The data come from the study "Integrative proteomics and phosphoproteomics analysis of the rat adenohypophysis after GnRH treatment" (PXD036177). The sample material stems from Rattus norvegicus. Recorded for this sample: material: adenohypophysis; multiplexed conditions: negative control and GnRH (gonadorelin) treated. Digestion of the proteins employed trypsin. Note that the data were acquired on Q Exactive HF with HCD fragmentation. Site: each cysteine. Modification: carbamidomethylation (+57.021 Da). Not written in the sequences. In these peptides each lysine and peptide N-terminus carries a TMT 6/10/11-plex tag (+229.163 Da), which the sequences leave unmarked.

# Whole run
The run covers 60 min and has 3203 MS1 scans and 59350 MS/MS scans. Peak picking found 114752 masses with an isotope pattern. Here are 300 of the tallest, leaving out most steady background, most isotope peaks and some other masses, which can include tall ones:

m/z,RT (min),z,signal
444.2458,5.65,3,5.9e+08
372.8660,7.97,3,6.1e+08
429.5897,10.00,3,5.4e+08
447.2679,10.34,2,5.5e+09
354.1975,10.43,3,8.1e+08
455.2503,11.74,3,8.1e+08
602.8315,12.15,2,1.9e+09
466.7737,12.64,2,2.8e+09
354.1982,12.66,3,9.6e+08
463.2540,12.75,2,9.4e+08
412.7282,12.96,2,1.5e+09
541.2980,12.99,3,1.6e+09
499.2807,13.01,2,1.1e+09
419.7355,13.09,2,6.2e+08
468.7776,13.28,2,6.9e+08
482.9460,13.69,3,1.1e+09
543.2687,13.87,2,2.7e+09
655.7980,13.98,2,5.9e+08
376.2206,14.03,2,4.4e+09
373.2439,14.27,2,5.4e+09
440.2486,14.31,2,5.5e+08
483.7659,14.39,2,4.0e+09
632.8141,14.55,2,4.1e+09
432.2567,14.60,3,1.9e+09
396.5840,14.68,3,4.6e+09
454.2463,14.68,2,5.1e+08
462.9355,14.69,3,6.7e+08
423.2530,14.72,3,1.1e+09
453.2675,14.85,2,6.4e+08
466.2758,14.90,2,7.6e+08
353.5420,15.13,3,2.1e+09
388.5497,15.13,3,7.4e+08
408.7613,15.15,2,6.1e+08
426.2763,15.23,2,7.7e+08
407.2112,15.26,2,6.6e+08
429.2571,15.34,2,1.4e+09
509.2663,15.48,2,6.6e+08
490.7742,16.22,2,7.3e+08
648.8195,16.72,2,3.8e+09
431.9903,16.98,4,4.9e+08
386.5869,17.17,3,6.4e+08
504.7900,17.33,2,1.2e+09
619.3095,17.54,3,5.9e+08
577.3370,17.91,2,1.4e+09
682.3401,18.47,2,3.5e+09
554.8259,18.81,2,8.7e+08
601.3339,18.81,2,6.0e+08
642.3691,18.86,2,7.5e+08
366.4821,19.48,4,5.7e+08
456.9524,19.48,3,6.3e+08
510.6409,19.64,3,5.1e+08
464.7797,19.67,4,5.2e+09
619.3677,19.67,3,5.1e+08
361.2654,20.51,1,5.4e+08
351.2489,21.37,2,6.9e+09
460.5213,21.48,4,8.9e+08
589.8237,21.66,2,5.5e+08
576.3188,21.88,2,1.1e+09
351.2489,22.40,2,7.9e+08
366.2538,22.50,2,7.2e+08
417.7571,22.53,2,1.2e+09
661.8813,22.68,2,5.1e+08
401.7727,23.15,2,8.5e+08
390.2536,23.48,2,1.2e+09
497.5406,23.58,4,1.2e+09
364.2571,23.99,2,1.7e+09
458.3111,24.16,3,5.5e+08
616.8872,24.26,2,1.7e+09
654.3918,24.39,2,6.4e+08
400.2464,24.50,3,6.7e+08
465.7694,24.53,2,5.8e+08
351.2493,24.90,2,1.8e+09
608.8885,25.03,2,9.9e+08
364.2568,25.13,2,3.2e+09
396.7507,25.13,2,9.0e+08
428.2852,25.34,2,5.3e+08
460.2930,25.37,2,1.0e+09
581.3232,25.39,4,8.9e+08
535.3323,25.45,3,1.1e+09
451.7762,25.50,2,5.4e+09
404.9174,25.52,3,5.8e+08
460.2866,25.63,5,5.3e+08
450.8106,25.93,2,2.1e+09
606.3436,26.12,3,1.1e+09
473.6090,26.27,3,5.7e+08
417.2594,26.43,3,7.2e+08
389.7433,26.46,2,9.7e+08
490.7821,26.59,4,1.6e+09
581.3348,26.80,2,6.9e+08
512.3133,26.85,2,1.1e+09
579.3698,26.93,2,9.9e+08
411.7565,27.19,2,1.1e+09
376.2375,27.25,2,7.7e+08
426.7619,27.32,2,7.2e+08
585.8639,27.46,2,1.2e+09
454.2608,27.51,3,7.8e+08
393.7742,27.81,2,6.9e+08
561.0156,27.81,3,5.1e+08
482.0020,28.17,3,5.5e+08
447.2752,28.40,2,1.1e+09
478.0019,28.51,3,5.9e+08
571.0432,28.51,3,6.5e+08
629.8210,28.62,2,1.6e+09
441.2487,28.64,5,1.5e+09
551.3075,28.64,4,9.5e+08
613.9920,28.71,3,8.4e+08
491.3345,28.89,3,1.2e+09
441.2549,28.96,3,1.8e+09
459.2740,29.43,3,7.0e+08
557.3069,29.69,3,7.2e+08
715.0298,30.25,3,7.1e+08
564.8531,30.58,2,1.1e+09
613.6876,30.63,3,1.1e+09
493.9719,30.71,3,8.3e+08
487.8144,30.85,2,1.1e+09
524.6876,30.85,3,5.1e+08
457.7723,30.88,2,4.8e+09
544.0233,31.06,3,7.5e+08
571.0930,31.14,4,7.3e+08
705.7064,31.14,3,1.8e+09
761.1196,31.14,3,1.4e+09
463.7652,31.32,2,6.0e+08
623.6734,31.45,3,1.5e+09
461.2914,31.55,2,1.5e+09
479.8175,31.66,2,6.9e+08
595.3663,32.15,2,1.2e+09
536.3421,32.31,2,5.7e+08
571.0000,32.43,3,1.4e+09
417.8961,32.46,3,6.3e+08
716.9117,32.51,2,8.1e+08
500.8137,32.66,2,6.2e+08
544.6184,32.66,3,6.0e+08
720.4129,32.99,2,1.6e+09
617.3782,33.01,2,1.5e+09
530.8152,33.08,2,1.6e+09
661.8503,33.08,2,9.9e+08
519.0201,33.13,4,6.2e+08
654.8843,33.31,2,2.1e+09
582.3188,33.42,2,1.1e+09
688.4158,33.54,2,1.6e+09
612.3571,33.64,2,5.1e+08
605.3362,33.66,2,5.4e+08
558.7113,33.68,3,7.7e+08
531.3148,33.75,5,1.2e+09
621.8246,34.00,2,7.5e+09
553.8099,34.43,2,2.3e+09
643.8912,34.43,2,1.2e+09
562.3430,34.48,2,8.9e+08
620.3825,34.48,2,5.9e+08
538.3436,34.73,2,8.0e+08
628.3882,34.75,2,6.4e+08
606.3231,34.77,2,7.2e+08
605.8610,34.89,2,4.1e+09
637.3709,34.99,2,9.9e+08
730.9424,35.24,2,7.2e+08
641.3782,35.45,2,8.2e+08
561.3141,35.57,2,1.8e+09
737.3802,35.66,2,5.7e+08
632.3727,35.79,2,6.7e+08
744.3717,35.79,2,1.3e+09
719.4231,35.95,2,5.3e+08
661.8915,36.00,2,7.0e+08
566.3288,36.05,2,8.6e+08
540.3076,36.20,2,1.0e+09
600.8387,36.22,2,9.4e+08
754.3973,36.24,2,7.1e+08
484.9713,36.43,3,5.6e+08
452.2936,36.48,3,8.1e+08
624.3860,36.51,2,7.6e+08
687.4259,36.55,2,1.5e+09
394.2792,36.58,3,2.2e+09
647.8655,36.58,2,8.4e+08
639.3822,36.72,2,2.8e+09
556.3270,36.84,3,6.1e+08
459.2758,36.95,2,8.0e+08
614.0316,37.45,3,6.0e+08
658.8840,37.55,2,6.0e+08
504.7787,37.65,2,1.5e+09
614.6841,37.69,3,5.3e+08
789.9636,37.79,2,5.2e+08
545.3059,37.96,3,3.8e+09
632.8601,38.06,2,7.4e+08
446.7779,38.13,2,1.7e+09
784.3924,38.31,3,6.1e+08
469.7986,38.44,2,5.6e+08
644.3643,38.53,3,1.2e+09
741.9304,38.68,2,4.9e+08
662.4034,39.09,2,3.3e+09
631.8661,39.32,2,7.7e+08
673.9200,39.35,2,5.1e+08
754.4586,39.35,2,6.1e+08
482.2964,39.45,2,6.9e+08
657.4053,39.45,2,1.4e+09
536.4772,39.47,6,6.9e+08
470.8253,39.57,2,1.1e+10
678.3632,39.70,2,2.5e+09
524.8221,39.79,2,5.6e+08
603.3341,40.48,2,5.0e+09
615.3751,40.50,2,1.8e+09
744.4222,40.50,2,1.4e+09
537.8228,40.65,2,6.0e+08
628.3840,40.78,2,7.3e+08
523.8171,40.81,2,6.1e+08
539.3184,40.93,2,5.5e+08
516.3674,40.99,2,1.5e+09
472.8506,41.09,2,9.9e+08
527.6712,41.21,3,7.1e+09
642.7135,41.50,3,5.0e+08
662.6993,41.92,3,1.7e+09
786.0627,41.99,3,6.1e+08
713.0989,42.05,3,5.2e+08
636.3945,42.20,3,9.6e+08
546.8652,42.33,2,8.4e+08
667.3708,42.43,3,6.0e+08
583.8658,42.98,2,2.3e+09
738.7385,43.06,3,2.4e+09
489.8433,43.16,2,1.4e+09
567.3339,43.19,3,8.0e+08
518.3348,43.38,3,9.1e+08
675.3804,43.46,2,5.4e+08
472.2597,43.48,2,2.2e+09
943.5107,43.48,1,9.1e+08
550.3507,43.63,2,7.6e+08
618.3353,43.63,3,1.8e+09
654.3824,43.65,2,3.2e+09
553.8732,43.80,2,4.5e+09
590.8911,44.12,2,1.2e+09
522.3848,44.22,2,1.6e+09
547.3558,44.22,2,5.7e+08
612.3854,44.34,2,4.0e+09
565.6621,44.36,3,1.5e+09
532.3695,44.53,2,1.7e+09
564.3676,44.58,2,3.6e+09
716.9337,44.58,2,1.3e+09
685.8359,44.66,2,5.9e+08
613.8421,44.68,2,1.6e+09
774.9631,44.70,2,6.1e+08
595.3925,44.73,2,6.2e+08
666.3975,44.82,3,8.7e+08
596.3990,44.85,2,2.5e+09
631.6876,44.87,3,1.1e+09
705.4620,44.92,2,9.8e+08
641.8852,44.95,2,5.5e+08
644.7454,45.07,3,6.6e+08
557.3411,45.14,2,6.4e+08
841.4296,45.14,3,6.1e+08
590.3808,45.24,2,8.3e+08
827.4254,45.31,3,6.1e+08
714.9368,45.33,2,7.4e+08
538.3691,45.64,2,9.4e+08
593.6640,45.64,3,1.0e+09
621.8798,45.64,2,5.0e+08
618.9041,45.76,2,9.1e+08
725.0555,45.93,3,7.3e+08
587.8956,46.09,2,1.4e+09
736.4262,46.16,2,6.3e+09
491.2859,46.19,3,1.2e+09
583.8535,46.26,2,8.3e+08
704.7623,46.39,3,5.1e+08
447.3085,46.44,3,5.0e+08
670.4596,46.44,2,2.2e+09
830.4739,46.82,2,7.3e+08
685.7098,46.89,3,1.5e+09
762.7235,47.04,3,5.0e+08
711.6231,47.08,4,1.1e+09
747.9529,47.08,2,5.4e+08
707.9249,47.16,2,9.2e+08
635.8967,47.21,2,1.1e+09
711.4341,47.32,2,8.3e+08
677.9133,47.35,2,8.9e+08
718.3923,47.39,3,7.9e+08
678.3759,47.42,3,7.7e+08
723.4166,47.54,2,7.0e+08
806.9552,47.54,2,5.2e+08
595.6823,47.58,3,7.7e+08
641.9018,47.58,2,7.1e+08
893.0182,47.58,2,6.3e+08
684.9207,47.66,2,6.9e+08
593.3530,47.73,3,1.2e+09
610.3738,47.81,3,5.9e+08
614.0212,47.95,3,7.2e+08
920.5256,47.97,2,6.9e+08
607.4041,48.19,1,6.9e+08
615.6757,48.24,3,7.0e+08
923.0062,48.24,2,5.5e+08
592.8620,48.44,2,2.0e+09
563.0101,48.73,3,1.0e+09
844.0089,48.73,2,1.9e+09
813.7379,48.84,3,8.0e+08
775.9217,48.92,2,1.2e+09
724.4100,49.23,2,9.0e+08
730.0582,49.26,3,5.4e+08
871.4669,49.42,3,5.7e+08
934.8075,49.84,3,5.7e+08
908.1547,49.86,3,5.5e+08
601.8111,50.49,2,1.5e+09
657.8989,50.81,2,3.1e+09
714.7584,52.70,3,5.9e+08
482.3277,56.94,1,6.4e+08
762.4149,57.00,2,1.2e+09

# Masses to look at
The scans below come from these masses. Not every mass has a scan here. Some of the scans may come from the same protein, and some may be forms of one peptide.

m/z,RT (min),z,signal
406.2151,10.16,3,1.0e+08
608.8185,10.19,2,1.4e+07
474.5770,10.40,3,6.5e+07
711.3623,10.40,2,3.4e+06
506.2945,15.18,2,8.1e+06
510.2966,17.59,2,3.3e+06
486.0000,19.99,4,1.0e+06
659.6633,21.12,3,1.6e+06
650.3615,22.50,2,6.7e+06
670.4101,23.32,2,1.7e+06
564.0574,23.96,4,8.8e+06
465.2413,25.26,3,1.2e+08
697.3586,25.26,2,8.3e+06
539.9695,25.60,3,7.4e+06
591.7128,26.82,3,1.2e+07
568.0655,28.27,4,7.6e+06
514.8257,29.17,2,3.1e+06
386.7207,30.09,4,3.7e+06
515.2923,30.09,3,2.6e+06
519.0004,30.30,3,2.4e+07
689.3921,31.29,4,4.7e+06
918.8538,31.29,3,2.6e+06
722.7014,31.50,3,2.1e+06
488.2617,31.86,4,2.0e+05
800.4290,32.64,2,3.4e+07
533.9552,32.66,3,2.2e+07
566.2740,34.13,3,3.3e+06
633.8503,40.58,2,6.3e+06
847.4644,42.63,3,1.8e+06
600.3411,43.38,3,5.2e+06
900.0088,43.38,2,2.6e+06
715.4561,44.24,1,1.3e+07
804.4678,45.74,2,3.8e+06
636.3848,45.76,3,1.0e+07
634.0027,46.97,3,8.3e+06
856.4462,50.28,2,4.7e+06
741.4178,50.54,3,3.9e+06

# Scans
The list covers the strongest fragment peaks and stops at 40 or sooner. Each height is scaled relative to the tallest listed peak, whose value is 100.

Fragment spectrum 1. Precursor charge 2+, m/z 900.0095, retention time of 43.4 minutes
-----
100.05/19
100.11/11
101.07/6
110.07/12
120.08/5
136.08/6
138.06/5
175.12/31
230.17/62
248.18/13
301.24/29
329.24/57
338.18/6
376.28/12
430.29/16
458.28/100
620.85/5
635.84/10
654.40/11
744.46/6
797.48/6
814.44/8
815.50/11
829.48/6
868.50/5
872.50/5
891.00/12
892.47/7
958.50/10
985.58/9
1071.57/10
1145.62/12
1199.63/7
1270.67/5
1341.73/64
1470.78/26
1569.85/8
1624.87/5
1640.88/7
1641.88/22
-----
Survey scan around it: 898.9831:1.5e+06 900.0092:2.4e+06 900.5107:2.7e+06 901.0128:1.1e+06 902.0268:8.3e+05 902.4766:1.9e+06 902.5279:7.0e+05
Assignments:
mz,ion
175.12,y(1) +R
985.58,y(9)
1145.62,y(10) +C
1341.73,y(12) +PV
1470.78,y(13) +E
329.24,b(1) +V
458.28,b(2) +E
654.40,b(4) +PV
814.44,b(5) +C
958.50,b(7) +SG
1071.57,b(8) +L
1199.63,b(9) +Q
1270.67,b(10) +A
301.24,a(1)
430.29,a(2)
891.00,parent-H2O++
101.07,imm Q
230.17,tag ion
Sequence: VEPVCSGLQAQILR [0.99]
Protein: MICOS complex subunit Mic25 (Chchd6, D4A7N1)

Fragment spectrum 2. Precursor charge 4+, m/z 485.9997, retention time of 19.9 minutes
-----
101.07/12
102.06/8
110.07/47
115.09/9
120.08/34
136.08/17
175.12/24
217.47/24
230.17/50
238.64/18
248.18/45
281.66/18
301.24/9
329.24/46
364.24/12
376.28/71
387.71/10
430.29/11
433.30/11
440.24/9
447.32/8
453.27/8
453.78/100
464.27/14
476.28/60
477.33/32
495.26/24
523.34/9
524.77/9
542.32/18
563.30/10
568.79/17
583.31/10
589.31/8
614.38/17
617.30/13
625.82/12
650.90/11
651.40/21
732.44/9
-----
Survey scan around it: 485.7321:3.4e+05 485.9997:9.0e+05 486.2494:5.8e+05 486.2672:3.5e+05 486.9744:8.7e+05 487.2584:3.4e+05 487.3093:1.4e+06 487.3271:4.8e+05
Assignments:
mz,ion
376.28,y(1) +K
614.38,y(3) +HT
387.71,y(4)++ +C
495.26,y(6)++ +TN
568.79,y(7)++ +F
625.82,y(8)++ +N
329.24,b(1) +V
476.28,b(2) +M[Oxidation]
563.30,b(3) +S
617.30,y(8)-NH3++
301.24,a(1)
101.07,imm Q
110.07,imm H
120.08,imm F
230.17,tag ion
Sequence: VM[Oxidation]SQNFTNCHTK [0.99]
Protein: Ras GTPase-activating protein-binding protein 1 (G3bp1, D3ZYS7)

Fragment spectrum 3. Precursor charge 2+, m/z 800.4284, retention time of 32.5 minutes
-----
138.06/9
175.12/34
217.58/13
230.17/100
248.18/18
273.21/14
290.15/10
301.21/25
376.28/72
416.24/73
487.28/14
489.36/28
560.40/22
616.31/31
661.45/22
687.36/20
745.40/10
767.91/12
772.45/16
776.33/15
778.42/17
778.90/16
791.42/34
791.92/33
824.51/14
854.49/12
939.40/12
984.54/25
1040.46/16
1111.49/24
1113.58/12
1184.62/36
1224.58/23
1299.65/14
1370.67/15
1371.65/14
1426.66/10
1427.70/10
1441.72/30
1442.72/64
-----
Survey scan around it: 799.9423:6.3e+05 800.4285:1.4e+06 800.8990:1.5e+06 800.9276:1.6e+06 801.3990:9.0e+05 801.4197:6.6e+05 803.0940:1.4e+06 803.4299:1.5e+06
Assignments:
mz,ion
376.28,y(1) +K
489.36,y(2) +L
560.40,y(3) +A
661.45,y(4) +T
824.51,y(5) +Y
984.54,y(6) +C
1113.58,y(7) +E
1184.62,y(8) +A
1299.65,y(9) +D
301.21,b(1) +A
416.24,b(2) +D
487.28,b(3) +A
616.31,b(4) +E
939.40,b(6) +CY
1040.46,b(7) +T
1111.49,b(8) +A
1224.58,b(9) +L
273.21,a(1)
791.42,parent-H2O++
791.92,parent-NH3++
230.17,tag ion
Sequence: ADAECYTALK [0.99]
Protein: Erlin-2 (Erlin2, B5DEH2)

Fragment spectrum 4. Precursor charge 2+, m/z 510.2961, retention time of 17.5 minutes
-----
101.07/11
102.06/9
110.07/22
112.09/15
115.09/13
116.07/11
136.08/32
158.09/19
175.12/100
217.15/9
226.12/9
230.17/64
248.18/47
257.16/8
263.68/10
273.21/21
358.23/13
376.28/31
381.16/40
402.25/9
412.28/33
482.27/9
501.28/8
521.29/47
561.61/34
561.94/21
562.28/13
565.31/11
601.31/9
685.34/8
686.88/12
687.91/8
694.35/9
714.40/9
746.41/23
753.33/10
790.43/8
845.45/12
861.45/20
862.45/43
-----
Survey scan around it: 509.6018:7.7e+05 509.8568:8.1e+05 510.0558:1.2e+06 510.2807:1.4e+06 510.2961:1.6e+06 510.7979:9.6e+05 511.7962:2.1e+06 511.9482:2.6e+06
Assignments:
mz,ion
175.12,y(1) +R
358.23,b(2) +GA
521.29,b(3) +Y
746.41,b(5) +PQ
158.09,y(1)-NH3
257.16,y(2)-NH3
482.27,y(4)-NH3
101.07,imm Q
112.09,imm R-NH3
136.08,imm Y
230.17,tag ion
Sequence: GAYPQVR [0.65]
Protein: Diacylglycerol lipase-beta (Daglb, P0C1S9), if the peptide is right

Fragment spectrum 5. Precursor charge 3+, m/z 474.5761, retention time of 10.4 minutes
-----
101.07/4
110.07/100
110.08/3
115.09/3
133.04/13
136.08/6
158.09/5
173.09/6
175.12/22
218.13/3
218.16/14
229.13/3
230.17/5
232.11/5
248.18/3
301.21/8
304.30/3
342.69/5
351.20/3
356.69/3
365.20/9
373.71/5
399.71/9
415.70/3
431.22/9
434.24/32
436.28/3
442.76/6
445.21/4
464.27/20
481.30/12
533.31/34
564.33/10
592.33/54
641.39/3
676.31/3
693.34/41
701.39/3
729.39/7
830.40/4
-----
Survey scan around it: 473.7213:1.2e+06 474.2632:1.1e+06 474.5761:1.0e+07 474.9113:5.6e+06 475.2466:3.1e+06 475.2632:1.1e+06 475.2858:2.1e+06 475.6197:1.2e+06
Assignments:
mz,ion
175.12,y(1) +R
434.24,y(4) +STA
533.31,y(5) +V
693.34,y(6) +C
830.40,y(7) +H
415.70,y(7)++
301.21,b(1) +A
464.27,b(2) +Y
592.33,b(3) +Q
729.39,b(4) +H
365.20,b(4)++
445.21,b(5)++ +C
158.09,y(1)-NH3
229.13,y(2)-NH3
676.31,y(6)-NH3
356.69,b(4)-NH3++
436.28,a(2)
564.33,a(3)
701.39,a(4)
173.09,internal TA
101.07,imm Q
110.07,imm H
133.04,imm C(cam)
136.08,imm Y
230.17,tag ion
Sequence: AYQHCVSTAR [0.99]
Protein: MICOS complex subunit Mic25 (Chchd6, D4A7N1)

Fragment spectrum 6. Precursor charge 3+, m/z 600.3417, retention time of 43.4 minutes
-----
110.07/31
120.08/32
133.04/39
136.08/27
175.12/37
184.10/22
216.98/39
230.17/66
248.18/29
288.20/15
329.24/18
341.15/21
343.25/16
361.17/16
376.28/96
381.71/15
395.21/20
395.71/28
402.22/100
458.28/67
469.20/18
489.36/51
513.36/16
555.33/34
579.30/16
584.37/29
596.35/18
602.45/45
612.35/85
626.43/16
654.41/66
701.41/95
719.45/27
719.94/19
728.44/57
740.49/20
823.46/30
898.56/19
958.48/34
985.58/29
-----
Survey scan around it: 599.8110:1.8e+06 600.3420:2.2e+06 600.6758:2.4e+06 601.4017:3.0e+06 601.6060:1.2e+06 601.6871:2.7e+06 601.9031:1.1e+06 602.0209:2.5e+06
Same neutral mass as scan 1, in a different charge state and at about the same time. Recurring here: that scan's b(1), b(2), b(4), b(7), y(1) and y(9).
Assignments:
mz,ion
175.12,y(1) +R
288.20,y(2) +L
728.44,y(6)
898.56,y(8) +GL
985.58,y(9) +S
329.24,b(1) +V
458.28,b(2) +E
555.33,b(3) +P
654.41,b(4) +V
958.48,b(7) +CSG
133.04,imm C(cam)
230.17,tag ion
Sequence: VEPVCSGLQAQILR [0.99]
Protein: MICOS complex subunit Mic25 (Chchd6, D4A7N1)

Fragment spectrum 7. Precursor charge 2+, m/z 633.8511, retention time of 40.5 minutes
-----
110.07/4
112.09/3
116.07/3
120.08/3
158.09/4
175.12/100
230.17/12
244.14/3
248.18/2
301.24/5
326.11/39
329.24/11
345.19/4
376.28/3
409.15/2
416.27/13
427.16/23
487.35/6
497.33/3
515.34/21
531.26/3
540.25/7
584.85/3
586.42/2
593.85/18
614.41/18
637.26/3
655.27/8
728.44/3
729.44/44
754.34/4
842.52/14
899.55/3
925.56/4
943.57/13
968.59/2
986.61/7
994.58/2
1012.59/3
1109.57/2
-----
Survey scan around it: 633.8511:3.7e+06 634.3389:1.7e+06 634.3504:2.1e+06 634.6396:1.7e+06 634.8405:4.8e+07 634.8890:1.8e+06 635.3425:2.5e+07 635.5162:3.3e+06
Assignments:
mz,ion
175.12,y(1) +R
531.26,b(3) +EGD
158.09,y(1)-NH3
112.09,imm R-NH3
120.08,imm F
230.17,tag ion
Sequence: EGDFTLSLR [0.90]
Protein: Tripartite motif-containing protein 2 (Trim2, D3ZQG6)

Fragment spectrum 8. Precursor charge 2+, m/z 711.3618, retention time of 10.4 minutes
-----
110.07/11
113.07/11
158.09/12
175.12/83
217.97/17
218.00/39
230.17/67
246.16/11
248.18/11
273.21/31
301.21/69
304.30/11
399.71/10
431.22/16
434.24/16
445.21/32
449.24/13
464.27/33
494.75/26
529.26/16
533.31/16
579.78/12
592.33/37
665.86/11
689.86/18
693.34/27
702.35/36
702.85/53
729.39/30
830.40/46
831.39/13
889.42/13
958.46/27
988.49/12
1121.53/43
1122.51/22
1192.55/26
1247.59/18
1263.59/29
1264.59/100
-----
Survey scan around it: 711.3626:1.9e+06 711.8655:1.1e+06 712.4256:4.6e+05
The same neutral mass as scan 5, at another charge and at about the same time. The peaks in common include that scan's b(3), b(4), b(5)++, y(1), y(4), y(5), y(6) and y(7).
Assignments:
mz,ion
175.12,y(1) +R
246.16,y(2) +A
434.24,y(4) +ST
533.31,y(5) +V
693.34,y(6) +C
830.40,y(7) +H
958.46,y(8) +Q
1121.53,y(9) +Y
301.21,b(1) +A
464.27,b(2) +Y
592.33,b(3) +Q
729.39,b(4) +H
889.42,b(5) +C
445.21,b(5)++
988.49,b(6) +V
494.75,b(6)++
158.09,y(1)-NH3
529.26,b(7)-H2O++
579.78,b(8)-H2O++
273.21,a(1)
702.35,parent-H2O++
702.85,parent-NH3++
110.07,imm H
230.17,tag ion
Sequence: AYQHCVSTAR [0.99]
Protein: MICOS complex subunit Mic25 (Chchd6, D4A7N1)

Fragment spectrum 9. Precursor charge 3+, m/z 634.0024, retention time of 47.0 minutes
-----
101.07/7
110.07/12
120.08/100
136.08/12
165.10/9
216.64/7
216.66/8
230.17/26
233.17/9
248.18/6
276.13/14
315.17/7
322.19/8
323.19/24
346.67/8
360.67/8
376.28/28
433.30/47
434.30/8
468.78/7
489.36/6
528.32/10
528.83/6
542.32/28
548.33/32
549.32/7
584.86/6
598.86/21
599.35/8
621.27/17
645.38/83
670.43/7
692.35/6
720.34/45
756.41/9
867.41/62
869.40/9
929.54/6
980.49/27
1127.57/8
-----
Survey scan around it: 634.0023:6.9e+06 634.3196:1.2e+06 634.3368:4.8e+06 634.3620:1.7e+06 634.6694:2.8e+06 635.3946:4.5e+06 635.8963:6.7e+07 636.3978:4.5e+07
Assignments:
mz,ion
376.28,y(1) +K
548.33,y(3) +N[Deamidated]G
645.38,y(4) +P
323.19,y(4)++
621.27,b(3) +ACC
720.34,b(4) +V
867.41,b(5) +F
980.49,b(6) +I
1127.57,b(7) +F
756.41,y(5)-NH3
276.13,internal FQ
101.07,imm Q
120.08,imm F
230.17,tag ion
Sequence: ACCVFIFQPN[Deamidated]GK [0.99]
Protein: Tripartite motif-containing protein 2 (Trim2, D3ZQG6)

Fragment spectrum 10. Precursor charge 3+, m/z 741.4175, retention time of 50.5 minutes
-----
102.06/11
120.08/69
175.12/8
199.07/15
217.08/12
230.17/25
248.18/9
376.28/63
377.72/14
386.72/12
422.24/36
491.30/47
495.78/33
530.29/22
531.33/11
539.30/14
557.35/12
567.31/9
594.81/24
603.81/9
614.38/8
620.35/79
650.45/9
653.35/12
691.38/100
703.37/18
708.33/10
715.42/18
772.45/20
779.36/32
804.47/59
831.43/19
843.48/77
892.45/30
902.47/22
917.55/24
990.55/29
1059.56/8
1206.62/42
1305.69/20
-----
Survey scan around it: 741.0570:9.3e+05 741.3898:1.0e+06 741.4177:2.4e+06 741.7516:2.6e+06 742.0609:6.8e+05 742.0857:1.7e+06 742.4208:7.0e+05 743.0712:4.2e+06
Assignments:
mz,ion
376.28,y(1) +K
491.30,y(2) +D
620.35,y(3) +E
691.38,y(4) +A
804.47,y(5) +L
917.55,y(6) +I
557.35,b(3) +DVL
614.38,b(4) +G
715.42,b(5) +T
772.45,b(6) +G
843.48,b(7) +A
990.55,b(8) +F
1206.62,b(10) +SE
1305.69,b(11) +V
102.06,imm E
120.08,imm F
230.17,tag ion
Sequence: DVLGTGAFSEVILAEDK [0.99]
Protein: Calcium/calmodulin-dependent protein kinase type 1 (Camk1, Q63450)
Another precursor seems to contribute: EMSMALLSNLAQGDTLAAR, 3+, precursor 741.06. Ions: y(1) 175.12, y(5) 531.33, y(7) 703.37, b(4) 708.33, b(5) 779.36, y(8) 831.43, b(6) 892.45, y(9) 902.47

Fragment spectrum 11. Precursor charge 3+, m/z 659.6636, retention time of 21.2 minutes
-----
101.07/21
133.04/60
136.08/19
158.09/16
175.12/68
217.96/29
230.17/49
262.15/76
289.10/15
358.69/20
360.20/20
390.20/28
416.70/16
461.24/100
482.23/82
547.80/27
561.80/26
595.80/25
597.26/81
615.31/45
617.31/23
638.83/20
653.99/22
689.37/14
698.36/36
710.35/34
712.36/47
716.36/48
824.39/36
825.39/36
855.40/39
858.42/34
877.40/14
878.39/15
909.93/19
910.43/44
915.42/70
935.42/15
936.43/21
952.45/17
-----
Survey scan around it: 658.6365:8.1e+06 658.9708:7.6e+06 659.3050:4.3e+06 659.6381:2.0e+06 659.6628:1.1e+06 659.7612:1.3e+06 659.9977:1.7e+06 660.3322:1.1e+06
Assignments:
mz,ion
175.12,y(1) +R
262.15,y(2) +S
855.40,y(7)
561.80,b(5)++
638.83,b(7)++ +PG
712.36,b(8)++ +F
858.42,b(10)++ +YE
158.09,y(1)-NH3
653.99,parent-NH3+++
101.07,imm Q
133.04,imm C(cam)
136.08,imm Y
230.17,tag ion
Sequence: KSQCCPGFYESR [0.90]
Protein: Multiple epidermal growth factor-like domains protein 10 (Megf10, F1MAP4)

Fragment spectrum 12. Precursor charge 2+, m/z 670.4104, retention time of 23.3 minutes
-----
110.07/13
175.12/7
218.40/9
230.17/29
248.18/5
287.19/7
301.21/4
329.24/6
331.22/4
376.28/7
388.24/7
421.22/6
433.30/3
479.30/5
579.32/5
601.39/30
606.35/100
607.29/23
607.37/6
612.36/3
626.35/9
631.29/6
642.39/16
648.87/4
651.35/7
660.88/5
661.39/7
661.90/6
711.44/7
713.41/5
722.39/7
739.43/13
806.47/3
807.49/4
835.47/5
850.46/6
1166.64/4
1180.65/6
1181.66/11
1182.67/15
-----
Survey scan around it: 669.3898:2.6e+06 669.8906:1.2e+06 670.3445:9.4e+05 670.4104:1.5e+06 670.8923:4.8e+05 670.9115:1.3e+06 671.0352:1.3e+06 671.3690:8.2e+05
Assignments:
mz,ion
376.28,y(1) +K
433.30,y(2) +G
601.39,y(4) +PA
287.19,b(1) +G
626.35,b(4) +PQN
739.43,b(5) +I
711.44,a(5)
661.90,parent-NH3++
230.17,tag ion
Sequence: GPQNIPAGK [0.99]
Protein: GATA zinc finger domain containing 2A (Gatad2a, A0ABK0LDI1)

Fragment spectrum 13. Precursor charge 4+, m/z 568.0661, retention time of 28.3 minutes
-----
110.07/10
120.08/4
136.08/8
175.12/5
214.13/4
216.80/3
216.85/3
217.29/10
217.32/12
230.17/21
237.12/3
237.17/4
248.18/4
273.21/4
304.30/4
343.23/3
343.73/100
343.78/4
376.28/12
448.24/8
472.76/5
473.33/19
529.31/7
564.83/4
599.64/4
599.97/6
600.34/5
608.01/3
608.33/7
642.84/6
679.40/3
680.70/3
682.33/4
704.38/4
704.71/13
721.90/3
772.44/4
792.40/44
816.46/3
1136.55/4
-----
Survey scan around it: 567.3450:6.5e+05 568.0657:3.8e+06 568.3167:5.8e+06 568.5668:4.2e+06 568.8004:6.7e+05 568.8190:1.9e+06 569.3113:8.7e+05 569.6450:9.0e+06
Assignments:
mz,ion
376.28,y(1) +K
473.33,y(2) +P
237.17,y(2)++
343.73,y(4)++ +GR
608.01,y(12)+++
448.24,b(1) +W[Dioxidation]
682.33,b(3) +SF
642.84,b(6)++ +MNK
792.40,b(9)++ +PSD
599.64,b(11)+++ +GR
214.13,internal GR
120.08,imm F
230.17,tag ion
599.97,b(11)+++ isotope
608.33,y(12)+++ isotope
Sequence: W[Dioxidation]SFMNKPSDGRPK [0.90]
Protein: NADH dehydrogenase [ubiquinone] flavoprotein 1, mitochondrial (Ndufv1, A0A8I6ALF5)

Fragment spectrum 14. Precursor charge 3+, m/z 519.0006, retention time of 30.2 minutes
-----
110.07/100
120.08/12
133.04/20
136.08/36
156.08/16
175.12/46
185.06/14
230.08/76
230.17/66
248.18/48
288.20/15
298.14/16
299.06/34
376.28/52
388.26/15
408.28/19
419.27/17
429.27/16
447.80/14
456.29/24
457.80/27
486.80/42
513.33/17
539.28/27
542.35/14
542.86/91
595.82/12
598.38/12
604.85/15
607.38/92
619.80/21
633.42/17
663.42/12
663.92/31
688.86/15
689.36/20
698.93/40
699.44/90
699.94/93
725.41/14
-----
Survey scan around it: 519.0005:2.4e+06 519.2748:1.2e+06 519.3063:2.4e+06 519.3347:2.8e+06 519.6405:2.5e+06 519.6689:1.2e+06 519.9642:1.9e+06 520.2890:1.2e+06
Assignments:
mz,ion
376.28,y(1) +K
633.42,y(4) +GSL
388.26,b(3)++ +KTS
513.33,parent-NH3+++
120.08,imm F
230.17,tag ion
Sequence: KTSFGSLK [0.90]
Protein: NADH dehydrogenase [ubiquinone] flavoprotein 1, mitochondrial (Ndufv1, A0A8I6ALF5)

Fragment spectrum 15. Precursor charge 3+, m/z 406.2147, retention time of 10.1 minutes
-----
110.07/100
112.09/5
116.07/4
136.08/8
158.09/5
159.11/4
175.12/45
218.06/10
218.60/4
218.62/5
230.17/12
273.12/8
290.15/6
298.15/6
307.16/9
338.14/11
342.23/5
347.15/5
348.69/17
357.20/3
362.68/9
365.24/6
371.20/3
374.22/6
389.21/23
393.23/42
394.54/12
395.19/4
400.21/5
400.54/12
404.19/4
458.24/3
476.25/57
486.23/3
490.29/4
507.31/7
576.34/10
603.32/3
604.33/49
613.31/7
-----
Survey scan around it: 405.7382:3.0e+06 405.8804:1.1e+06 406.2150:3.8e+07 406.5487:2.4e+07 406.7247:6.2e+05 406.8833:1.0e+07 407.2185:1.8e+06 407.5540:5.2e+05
Assignments:
mz,ion
175.12,y(1) +R
290.15,y(2) +D
389.21,y(3) +V
476.25,y(4) +S
613.31,y(5) +H
307.16,y(5)++
393.23,b(1) +Y
490.29,b(2) +P
604.33,b(3) +N
371.20,b(4)++ +H
158.09,y(1)-NH3
273.12,y(2)-NH3
458.24,y(4)-H2O
298.15,y(5)-H2O++
404.19,y(7)-NH3++
362.68,b(4)-NH3++
365.24,a(1)
576.34,a(3)
400.21,parent-H2O+++
400.54,parent-NH3+++
110.07,imm H
112.09,imm R-NH3
136.08,imm Y
230.17,tag ion
Sequence: YPNHSVDR [0.99]
Protein: Scaffold attachment factor B1 (Safb, O88453)

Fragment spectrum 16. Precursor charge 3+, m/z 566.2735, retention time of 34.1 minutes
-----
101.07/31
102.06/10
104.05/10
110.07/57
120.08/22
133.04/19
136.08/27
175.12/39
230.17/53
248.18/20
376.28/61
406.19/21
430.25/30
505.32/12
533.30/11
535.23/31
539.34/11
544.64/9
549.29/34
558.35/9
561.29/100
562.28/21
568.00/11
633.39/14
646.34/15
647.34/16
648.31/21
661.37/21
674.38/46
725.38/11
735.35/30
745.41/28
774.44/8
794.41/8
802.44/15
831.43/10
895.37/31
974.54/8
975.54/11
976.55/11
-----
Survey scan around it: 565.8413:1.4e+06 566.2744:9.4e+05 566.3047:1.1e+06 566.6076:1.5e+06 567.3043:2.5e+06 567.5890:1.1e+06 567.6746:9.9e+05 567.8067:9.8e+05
Assignments:
mz,ion
175.12,y(1) +R
406.19,y(3) +AC
535.23,y(4) +E
648.31,y(5) +L
735.35,y(6) +S
895.37,y(7) +C
430.25,b(2) +EA
561.29,b(3) +M
674.38,b(4) +I
802.44,b(5) +Q
533.30,a(3)
774.44,a(5)
101.07,imm Q
102.06,imm E
104.05,imm M
133.04,imm C(cam)
230.17,tag ion
Sequence: EAMIQCSLEACR [0.99]
Protein: Solute carrier family 4 member 1 adaptor protein (Slc4a1ap, A0A8I6A1K0)

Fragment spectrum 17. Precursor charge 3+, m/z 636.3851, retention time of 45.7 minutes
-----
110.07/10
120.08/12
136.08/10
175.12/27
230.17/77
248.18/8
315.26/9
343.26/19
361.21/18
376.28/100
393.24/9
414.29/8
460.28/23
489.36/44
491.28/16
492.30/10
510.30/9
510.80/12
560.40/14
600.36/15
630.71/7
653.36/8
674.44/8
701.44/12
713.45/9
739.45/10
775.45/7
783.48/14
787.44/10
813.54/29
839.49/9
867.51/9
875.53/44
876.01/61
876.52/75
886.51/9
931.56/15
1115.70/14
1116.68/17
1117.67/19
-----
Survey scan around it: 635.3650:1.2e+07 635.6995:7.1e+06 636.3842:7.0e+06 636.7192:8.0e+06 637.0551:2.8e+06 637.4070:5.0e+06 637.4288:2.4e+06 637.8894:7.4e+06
Assignments: none made
Sequence: unknown

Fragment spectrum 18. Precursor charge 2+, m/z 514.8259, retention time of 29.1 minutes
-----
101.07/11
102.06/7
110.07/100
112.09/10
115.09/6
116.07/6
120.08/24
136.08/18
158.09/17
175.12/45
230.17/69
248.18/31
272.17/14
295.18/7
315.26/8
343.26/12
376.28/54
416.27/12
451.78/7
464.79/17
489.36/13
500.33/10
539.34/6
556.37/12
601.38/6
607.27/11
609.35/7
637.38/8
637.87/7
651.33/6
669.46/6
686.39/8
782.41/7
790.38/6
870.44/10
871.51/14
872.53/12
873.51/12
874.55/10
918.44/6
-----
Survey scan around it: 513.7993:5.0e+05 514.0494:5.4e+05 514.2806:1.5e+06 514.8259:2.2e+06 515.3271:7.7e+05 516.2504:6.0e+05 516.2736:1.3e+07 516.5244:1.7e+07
Assignments:
mz,ion
175.12,y(1) +R
686.39,y(6)
343.26,b(1) +I
556.37,b(3) +VN
669.46,b(4) +L
158.09,y(1)-NH3
539.34,b(3)-NH3
315.26,a(1)
101.07,imm Q
112.09,imm R-NH3
230.17,tag ion
Sequence: IVNLQGR [0.90]
Protein: Mitogen-activated protein kinase kinase kinase kinase 3 (Map4k3, Q924I2)

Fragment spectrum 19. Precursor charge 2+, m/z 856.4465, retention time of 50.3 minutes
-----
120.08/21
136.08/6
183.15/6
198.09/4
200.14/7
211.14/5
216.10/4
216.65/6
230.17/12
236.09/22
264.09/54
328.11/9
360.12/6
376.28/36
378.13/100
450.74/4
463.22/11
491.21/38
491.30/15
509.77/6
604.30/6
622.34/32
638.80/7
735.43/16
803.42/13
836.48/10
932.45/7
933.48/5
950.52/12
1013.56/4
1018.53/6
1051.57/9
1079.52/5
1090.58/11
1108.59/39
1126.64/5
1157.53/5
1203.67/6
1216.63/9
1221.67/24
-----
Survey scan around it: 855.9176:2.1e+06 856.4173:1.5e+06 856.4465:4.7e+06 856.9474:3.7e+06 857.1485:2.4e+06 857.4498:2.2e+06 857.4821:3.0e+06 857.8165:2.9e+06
Assignments: none made
Sequence: unknown

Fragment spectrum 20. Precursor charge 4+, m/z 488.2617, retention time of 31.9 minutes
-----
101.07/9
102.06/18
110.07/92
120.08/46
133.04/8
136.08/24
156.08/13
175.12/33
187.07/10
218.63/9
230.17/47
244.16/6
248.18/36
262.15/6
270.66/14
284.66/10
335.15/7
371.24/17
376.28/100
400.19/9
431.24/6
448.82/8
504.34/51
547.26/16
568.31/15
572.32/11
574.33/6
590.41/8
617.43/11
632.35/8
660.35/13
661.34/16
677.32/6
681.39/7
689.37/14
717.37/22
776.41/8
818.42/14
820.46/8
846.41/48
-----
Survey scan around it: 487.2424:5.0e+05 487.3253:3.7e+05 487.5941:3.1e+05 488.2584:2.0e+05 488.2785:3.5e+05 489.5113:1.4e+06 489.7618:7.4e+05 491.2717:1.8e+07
Assignments:
mz,ion
175.12,y(1) +R
371.24,y(3) +PV
431.24,b(2) +NS
568.31,b(3) +H
284.66,b(3)++
681.39,b(4) +I
677.32,b(9)++
110.07,imm H
133.04,imm C(cam)
136.08,imm Y
230.17,tag ion
Sequence: NSHIPCHYDLLPVR [0.90]
Protein: Multiple epidermal growth factor-like domains protein 10 (Megf10, F1MAP4)

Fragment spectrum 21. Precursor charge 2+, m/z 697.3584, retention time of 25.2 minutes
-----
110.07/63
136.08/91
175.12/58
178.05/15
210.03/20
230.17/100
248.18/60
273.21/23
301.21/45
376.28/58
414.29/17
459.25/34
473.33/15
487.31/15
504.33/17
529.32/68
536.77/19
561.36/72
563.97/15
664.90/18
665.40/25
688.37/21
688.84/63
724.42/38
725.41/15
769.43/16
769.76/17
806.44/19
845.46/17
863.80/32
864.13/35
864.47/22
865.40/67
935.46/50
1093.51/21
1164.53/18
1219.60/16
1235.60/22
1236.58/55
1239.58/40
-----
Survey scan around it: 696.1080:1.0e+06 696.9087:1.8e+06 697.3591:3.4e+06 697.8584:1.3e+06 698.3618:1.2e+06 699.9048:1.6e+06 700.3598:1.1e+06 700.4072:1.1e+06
Assignments:
mz,ion
175.12,y(1) +R
459.25,y(3) +HF
865.40,y(6) +YNE
1093.51,y(8) +LD
301.21,b(1) +A
414.29,b(2) +L
529.32,b(3) +D
935.46,b(6) +YNE
536.77,b(7)++ +H
1219.60,b(8) +F
273.21,a(1)
688.84,parent-NH3++
110.07,imm H
136.08,imm Y
230.17,tag ion
Sequence: ALDYNEHFR [0.99]
Protein: Hypoxanthine-guanine phosphoribosyltransferase (Hprt1, P27605)

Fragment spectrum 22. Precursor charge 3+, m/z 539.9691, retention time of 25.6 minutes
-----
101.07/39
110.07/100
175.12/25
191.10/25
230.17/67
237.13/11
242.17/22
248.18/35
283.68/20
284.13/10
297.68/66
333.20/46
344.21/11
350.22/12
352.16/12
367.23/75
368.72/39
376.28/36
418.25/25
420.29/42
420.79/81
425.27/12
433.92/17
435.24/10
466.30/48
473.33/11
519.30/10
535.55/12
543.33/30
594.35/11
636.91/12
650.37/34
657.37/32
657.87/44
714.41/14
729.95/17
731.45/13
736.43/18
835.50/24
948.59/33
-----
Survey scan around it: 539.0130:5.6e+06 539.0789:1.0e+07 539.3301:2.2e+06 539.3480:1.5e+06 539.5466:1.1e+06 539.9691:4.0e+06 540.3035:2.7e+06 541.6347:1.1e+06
Assignments:
mz,ion
191.10,y(2) +TA
367.23,b(1) +H
466.30,b(2) +V
594.35,b(3) +Q
297.68,b(3)++
333.20,b(4)++ +A
736.43,b(5) +A
368.72,b(5)++
835.50,b(6) +V
418.25,b(6)++
948.59,b(7) +L
543.33,b(8)++ +H
650.37,b(10)++ +VD
714.41,b(11)++ +Q
237.13,internal HV
350.22,internal VLH
352.16,internal HVD
101.07,imm Q
110.07,imm H
230.17,tag ion
Sequence: HVQAAVLHVDQTA [0.99]
Protein: Caveolae-associated protein 2 (Cavin2, Q66H98)

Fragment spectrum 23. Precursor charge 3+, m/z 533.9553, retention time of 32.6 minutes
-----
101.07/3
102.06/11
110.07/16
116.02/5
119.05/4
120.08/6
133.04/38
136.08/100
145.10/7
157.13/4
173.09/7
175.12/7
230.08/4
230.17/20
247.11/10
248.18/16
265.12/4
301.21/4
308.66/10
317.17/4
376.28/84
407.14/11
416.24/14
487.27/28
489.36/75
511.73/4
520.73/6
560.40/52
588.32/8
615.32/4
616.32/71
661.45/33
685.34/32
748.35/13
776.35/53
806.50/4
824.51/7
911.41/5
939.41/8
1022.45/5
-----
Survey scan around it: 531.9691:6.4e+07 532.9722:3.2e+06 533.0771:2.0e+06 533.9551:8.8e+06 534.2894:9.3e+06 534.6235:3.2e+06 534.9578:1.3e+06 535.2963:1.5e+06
The same neutral mass as scan 3, in a different charge state and at about the same time. Recurring here: that scan's b(3), b(4), b(6), y(1), y(2), y(3), y(4) and y(5).
Assignments:
mz,ion
376.28,y(1) +K
489.36,y(2) +L
560.40,y(3) +A
661.45,y(4) +T
824.51,y(5) +Y
301.21,b(1) +A
416.24,b(2) +D
487.27,b(3) +A
616.32,b(4) +E
776.35,b(5) +C
939.41,b(6) +Y
806.50,y(5)-H2O
1022.45,b(7)-H2O
588.32,a(4)
748.35,a(5)
911.41,a(6)
145.10,internal TA-CO
173.09,internal TA
247.11,internal YT-H2O
265.12,internal YT
102.06,imm E
133.04,imm C(cam)
136.08,imm Y
230.17,tag ion
Sequence: ADAECYTALK [0.99]
Protein: Erlin-2 (Erlin2, B5DEH2)

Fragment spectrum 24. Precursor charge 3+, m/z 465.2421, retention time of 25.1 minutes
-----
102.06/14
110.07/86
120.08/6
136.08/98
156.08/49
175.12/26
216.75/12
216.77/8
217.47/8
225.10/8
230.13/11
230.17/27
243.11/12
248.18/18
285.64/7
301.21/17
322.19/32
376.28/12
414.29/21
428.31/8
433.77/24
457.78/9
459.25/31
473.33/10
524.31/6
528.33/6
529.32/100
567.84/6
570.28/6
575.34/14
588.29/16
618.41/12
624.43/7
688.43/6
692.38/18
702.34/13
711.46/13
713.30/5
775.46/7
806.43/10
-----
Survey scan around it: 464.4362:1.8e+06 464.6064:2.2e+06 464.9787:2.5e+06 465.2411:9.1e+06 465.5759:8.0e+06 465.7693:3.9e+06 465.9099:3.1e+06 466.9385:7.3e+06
Same neutral mass as scan 21, in a different charge state and at about the same time. Recurring here: scan 21's b(1), b(2), b(3), y(1) and y(3).
Assignments:
mz,ion
175.12,y(1) +R
322.19,y(2) +F
459.25,y(3) +H
230.13,y(3)++
588.29,y(4) +E
702.34,y(5) +N
301.21,b(1) +A
414.29,b(2) +L
529.32,b(3) +D
692.38,b(4) +Y
806.43,b(5) +N
570.28,y(4)-H2O
285.64,y(4)-H2O++
102.06,imm E
110.07,imm H
120.08,imm F
136.08,imm Y
230.17,tag ion
Sequence: ALDYNEHFR [0.99]
Protein: Hypoxanthine-guanine phosphoribosyltransferase (Hprt1, P27605)

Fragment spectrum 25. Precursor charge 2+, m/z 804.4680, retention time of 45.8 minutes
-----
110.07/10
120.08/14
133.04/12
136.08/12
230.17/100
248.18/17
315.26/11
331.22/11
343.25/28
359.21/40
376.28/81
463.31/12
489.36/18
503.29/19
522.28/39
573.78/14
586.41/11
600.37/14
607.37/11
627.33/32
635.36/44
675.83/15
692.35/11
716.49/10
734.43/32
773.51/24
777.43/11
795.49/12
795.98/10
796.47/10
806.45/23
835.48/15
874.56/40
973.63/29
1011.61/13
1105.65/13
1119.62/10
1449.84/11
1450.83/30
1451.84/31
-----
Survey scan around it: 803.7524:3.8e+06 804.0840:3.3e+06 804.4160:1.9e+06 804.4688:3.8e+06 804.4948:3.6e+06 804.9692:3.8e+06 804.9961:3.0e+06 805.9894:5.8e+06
Assignments:
mz,ion
376.28,y(1) +K
489.36,y(2) +I
1105.65,y(8)
343.25,b(1) +L
503.29,b(2) +C
315.26,a(1)
133.04,imm C(cam)
136.08,imm Y
230.17,tag ion
Sequence: LCPEGLYGIK [0.90]
Protein: Multiple epidermal growth factor-like domains protein 10 (Megf10, F1MAP4)
Another precursor seems to contribute: EYIVTGGGLLK, 2+, precursor 804.49. Ions: b(2) 522.28, b(3) 635.36, y(5) 716.49, b(4) 734.43, y(6) 773.51, b(5) 835.48, y(7) 874.56, y(8) 973.63

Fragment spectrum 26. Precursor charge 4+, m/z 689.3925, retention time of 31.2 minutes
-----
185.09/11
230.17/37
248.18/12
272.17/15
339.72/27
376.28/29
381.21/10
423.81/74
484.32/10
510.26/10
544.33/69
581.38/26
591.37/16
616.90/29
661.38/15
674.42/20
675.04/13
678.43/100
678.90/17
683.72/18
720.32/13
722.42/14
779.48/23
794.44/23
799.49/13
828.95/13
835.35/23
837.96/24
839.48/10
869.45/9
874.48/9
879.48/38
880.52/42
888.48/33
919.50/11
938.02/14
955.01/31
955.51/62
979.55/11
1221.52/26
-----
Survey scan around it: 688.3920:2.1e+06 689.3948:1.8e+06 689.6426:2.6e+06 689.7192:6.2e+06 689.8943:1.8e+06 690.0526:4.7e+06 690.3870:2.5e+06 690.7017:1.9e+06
Assignments:
mz,ion
484.32,y(4)
581.38,y(5) +P
678.43,y(6) +P
339.72,y(6)++
779.48,y(7) +T
880.52,y(8) +T
544.33,b(6)++
678.90,b(9)++ +PTA
722.42,b(10)++ +S
794.44,b(12)++ +SG
837.96,b(13)++ +S
888.48,b(14)++ +T
938.02,b(15)++ +V
828.95,b(13)-H2O++
879.48,b(14)-H2O++
979.55,b(16)-H2O++
230.17,tag ion
Sequence: EATAQKPTASSGSTVTTPPPLVR [0.99]
Protein: GATA zinc finger domain containing 2A (Gatad2a, A0ABK0LDI1)

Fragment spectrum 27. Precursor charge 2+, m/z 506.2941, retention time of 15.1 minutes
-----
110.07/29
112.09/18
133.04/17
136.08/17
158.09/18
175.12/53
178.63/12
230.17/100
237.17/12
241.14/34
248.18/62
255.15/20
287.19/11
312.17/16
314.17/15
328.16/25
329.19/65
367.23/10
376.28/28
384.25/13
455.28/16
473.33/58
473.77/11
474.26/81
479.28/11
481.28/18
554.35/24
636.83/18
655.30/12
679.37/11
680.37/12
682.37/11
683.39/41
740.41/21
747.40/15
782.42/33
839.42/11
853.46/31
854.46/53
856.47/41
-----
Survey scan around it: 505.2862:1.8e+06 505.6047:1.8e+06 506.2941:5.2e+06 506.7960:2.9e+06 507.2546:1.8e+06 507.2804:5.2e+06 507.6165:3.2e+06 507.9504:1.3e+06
Assignments:
mz,ion
175.12,y(1) +R
329.19,y(3) +GP
384.25,b(2) +PG
455.28,b(3) +A
554.35,b(4) +V
683.39,b(5) +E
740.41,b(6) +G
158.09,y(1)-NH3
255.15,y(2)-NH3
312.17,y(3)-NH3
112.09,imm R-NH3
230.17,tag ion
Sequence: PGAVEGPR [0.99]
Protein: Calcium/calmodulin-dependent protein kinase type 1 (Camk1, Q63450)

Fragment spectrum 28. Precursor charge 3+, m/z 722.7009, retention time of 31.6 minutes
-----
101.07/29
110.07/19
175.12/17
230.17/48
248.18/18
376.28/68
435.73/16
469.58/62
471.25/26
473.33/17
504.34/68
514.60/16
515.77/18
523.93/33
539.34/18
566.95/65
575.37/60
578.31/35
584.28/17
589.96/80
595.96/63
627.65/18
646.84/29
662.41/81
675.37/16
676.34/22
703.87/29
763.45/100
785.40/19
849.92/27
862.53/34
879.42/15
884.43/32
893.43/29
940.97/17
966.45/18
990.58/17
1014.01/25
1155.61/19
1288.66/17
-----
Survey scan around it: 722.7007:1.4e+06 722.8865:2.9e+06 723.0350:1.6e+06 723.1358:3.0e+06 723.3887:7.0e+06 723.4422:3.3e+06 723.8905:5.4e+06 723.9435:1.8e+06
Assignments:
mz,ion
175.12,y(1) +R
879.42,y(9)
966.45,y(10) +S
230.17,tag ion
Sequence: LGDSGAASAAAVSSAASETGTR [0.60]
Protein: Scaffold attachment factor B1 (Safb, O88453), if the peptide is right

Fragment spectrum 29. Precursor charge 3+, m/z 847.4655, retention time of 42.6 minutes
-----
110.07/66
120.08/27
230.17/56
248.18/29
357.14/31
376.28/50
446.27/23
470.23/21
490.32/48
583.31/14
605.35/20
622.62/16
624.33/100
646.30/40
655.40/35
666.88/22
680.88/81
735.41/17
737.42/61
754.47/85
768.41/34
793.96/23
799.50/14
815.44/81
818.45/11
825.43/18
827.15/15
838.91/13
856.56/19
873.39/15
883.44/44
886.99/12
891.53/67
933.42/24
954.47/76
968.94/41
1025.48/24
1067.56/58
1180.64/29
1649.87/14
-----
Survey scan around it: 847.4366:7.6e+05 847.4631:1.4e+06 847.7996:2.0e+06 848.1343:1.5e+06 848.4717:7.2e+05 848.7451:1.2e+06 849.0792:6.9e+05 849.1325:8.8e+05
Assignments:
mz,ion
376.28,y(1) +K
490.32,y(2) +N
605.35,y(3) +D
768.41,y(4) +Y
883.44,y(5) +D
954.47,y(6) +A
1067.56,y(7) +I
1180.64,y(8) +I
1649.87,y(13)
825.43,y(13)++
655.40,b(5)
754.47,b(6) +V
891.53,b(7) +H
446.27,b(7)++
624.33,b(11)++
680.88,b(12)++ +I
737.42,b(13)++ +I
793.96,b(14)++ +I
886.99,b(16)++ +AD
357.14,internal PSGD
470.23,internal PSGDI
583.31,internal PSGDII
110.07,imm H
230.17,tag ion
Sequence: PTGVAVHPSGDIIIADYDNK [0.99]
Protein: Tripartite motif-containing protein 2 (Trim2, D3ZQG6)

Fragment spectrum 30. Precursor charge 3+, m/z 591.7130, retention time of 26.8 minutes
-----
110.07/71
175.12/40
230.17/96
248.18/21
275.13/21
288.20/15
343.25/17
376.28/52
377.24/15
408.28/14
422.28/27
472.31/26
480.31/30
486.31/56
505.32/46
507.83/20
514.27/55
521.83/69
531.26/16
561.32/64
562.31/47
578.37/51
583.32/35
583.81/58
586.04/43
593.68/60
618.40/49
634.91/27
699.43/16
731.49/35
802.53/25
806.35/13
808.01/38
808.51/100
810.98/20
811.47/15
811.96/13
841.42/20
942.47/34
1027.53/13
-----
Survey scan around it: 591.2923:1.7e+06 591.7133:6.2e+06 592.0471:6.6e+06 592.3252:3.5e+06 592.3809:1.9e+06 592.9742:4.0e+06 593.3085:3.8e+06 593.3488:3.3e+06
Assignments:
mz,ion
376.28,y(1) +K
505.32,y(2) +E
618.40,y(3) +L
731.49,y(4) +L
802.53,y(5) +A
422.28,b(3)++ +KQQ
486.31,b(4)++ +Q
521.83,b(5)++ +A
578.37,b(6)++ +L
634.91,b(7)++ +L
699.43,b(8)++ +E
586.04,parent-NH3+++
230.17,tag ion
Sequence: KQQQALLEK [0.99]
Protein: Solute carrier family 4 member 1 adaptor protein (Slc4a1ap, A0A8I6A1K0)

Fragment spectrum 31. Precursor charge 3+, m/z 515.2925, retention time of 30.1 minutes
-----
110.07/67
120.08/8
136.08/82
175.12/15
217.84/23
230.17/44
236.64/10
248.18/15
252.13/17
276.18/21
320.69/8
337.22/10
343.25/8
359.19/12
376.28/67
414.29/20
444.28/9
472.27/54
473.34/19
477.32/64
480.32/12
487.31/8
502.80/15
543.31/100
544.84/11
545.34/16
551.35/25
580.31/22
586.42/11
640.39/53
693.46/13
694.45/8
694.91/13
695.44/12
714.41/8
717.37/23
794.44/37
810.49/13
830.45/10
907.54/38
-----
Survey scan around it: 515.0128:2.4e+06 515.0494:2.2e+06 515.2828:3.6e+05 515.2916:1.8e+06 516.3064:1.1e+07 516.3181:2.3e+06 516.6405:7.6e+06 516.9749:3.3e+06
Assignments:
mz,ion
175.12,y(1) +R
580.31,y(4) +YIE
717.37,y(5) +H
359.19,y(5)++
830.45,y(6) +L
414.29,b(2) +AI
551.35,b(3) +H
276.18,b(3)++
714.41,b(4) +Y
110.07,imm H
136.08,imm Y
230.17,tag ion
Sequence: AIHYLHYIER [0.98]
Protein: Small ribosomal subunit protein uS5m (Mrps5, D3ZYT2)

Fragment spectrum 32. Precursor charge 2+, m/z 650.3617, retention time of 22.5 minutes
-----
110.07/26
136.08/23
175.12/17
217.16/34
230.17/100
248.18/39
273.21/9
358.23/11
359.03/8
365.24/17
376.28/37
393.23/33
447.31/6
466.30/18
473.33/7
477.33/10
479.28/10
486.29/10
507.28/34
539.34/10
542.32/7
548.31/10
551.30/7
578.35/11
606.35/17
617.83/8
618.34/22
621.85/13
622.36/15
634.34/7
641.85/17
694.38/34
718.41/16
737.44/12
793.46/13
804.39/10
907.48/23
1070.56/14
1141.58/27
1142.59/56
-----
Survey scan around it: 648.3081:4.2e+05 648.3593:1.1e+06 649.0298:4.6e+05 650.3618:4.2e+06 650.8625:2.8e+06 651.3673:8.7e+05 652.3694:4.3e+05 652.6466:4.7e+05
Assignments:
mz,ion
376.28,y(1) +K
477.33,y(2) +T
694.38,y(4) +GC
907.48,y(6) +NV
393.23,b(1) +Y
507.28,b(2) +N
606.35,b(3) +V
365.24,a(1)
479.28,a(2)
578.35,a(3)
641.85,parent-NH3++
136.08,imm Y
230.17,tag ion
Sequence: YNVGCTK [0.99]
Protein: Polyhomeotic-like 2 (Drosophila) (Phc2, A6ISF6)

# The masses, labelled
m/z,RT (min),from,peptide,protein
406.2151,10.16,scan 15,YPNHSVDR,Safb
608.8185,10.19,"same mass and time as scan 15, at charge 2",YPNHSVDR,Safb
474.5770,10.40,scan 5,AYQHCVSTAR,Chchd6
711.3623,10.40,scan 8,AYQHCVSTAR,Chchd6
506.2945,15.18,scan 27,PGAVEGPR,Camk1
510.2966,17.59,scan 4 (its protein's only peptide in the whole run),GAYPQVR (uncertain),"Daglb, if the peptide is right (rests on one peptide)"
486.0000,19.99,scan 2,VM[Oxidation]SQNFTNCHTK,G3bp1
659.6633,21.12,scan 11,KSQCCPGFYESR,Megf10
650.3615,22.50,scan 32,YNVGCTK,Phc2
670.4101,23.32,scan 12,GPQNIPAGK,Gatad2a
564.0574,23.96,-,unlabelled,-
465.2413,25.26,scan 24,ALDYNEHFR,Hprt1
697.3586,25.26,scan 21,ALDYNEHFR,Hprt1
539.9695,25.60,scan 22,HVQAAVLHVDQTA,Cavin2
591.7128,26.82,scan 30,KQQQALLEK,Slc4a1ap
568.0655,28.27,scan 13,W[Dioxidation]SFMNKPSDGRPK,Ndufv1
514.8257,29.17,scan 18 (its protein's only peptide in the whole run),IVNLQGR,Map4k3 (rests on one peptide)
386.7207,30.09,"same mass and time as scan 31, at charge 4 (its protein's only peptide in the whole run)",AIHYLHYIER,Mrps5 (rests on one peptide)
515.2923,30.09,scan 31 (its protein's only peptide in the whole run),AIHYLHYIER,Mrps5 (rests on one peptide)
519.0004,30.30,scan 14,KTSFGSLK,Ndufv1
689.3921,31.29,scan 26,EATAQKPTASSGSTVTTPPPLVR,Gatad2a
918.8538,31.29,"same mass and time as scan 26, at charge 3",EATAQKPTASSGSTVTTPPPLVR,Gatad2a
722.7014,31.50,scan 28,LGDSGAASAAAVSSAASETGTR (uncertain),"Safb, if the peptide is right"
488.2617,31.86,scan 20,NSHIPCHYDLLPVR,Megf10
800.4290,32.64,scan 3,ADAECYTALK,Erlin2
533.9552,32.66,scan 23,ADAECYTALK,Erlin2
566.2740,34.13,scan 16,EAMIQCSLEACR,Slc4a1ap
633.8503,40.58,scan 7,EGDFTLSLR,Trim2
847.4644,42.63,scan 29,PTGVAVHPSGDIIIADYDNK,Trim2
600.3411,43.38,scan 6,VEPVCSGLQAQILR,Chchd6
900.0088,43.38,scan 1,VEPVCSGLQAQILR,Chchd6
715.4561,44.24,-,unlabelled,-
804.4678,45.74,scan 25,LCPEGLYGIK,Megf10
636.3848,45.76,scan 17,unlabelled,-
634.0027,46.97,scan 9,ACCVFIFQPN[Deamidated]GK,Trim2
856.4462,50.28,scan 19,unlabelled,-
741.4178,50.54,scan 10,DVLGTGAFSEVILAEDK,Camk1

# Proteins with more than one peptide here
- Scans 1, 5, 6 and 8: 2 peptides of MICOS complex subunit Mic25 (Chchd6, D4A7N1). These scans cover residues 219-232 and 250-259 of its 261 residues.
- Scans 7, 9 and 29: 3 peptides of Tripartite motif-containing protein 2 (Trim2, D3ZQG6). These scans cover residues 398-406, 536-555 and 596-607 of its 744 residues.
- Scans 10 and 27: 2 peptides of Calcium/calmodulin-dependent protein kinase type 1 (Camk1, Q63450). These scans cover residues 2-9 and 24-40 of its 374 residues.
- Scans 11, 20 and 25: 3 peptides of Multiple epidermal growth factor-like domains protein 10 (Megf10, F1MAP4). These scans cover residues 91-102, 354-363 and 1104-1117 of its 1145 residues.
- Scans 12 and 26: 2 peptides of GATA zinc finger domain containing 2A (Gatad2a, A0ABK0LDI1). These scans cover residues 169-200 of its 632 residues.
- Scans 13 and 14: 2 peptides of NADH dehydrogenase [ubiquinone] flavoprotein 1, mitochondrial (Ndufv1, A0A8I6ALF5). These scans cover residues 29-36 and 99-111 of its 464 residues.
- Scans 16 and 30: 2 peptides of Solute carrier family 4 member 1 adaptor protein (Slc4a1ap, A0A8I6A1K0). These scans cover residues 243-251 and 371-382 of its 738 residues.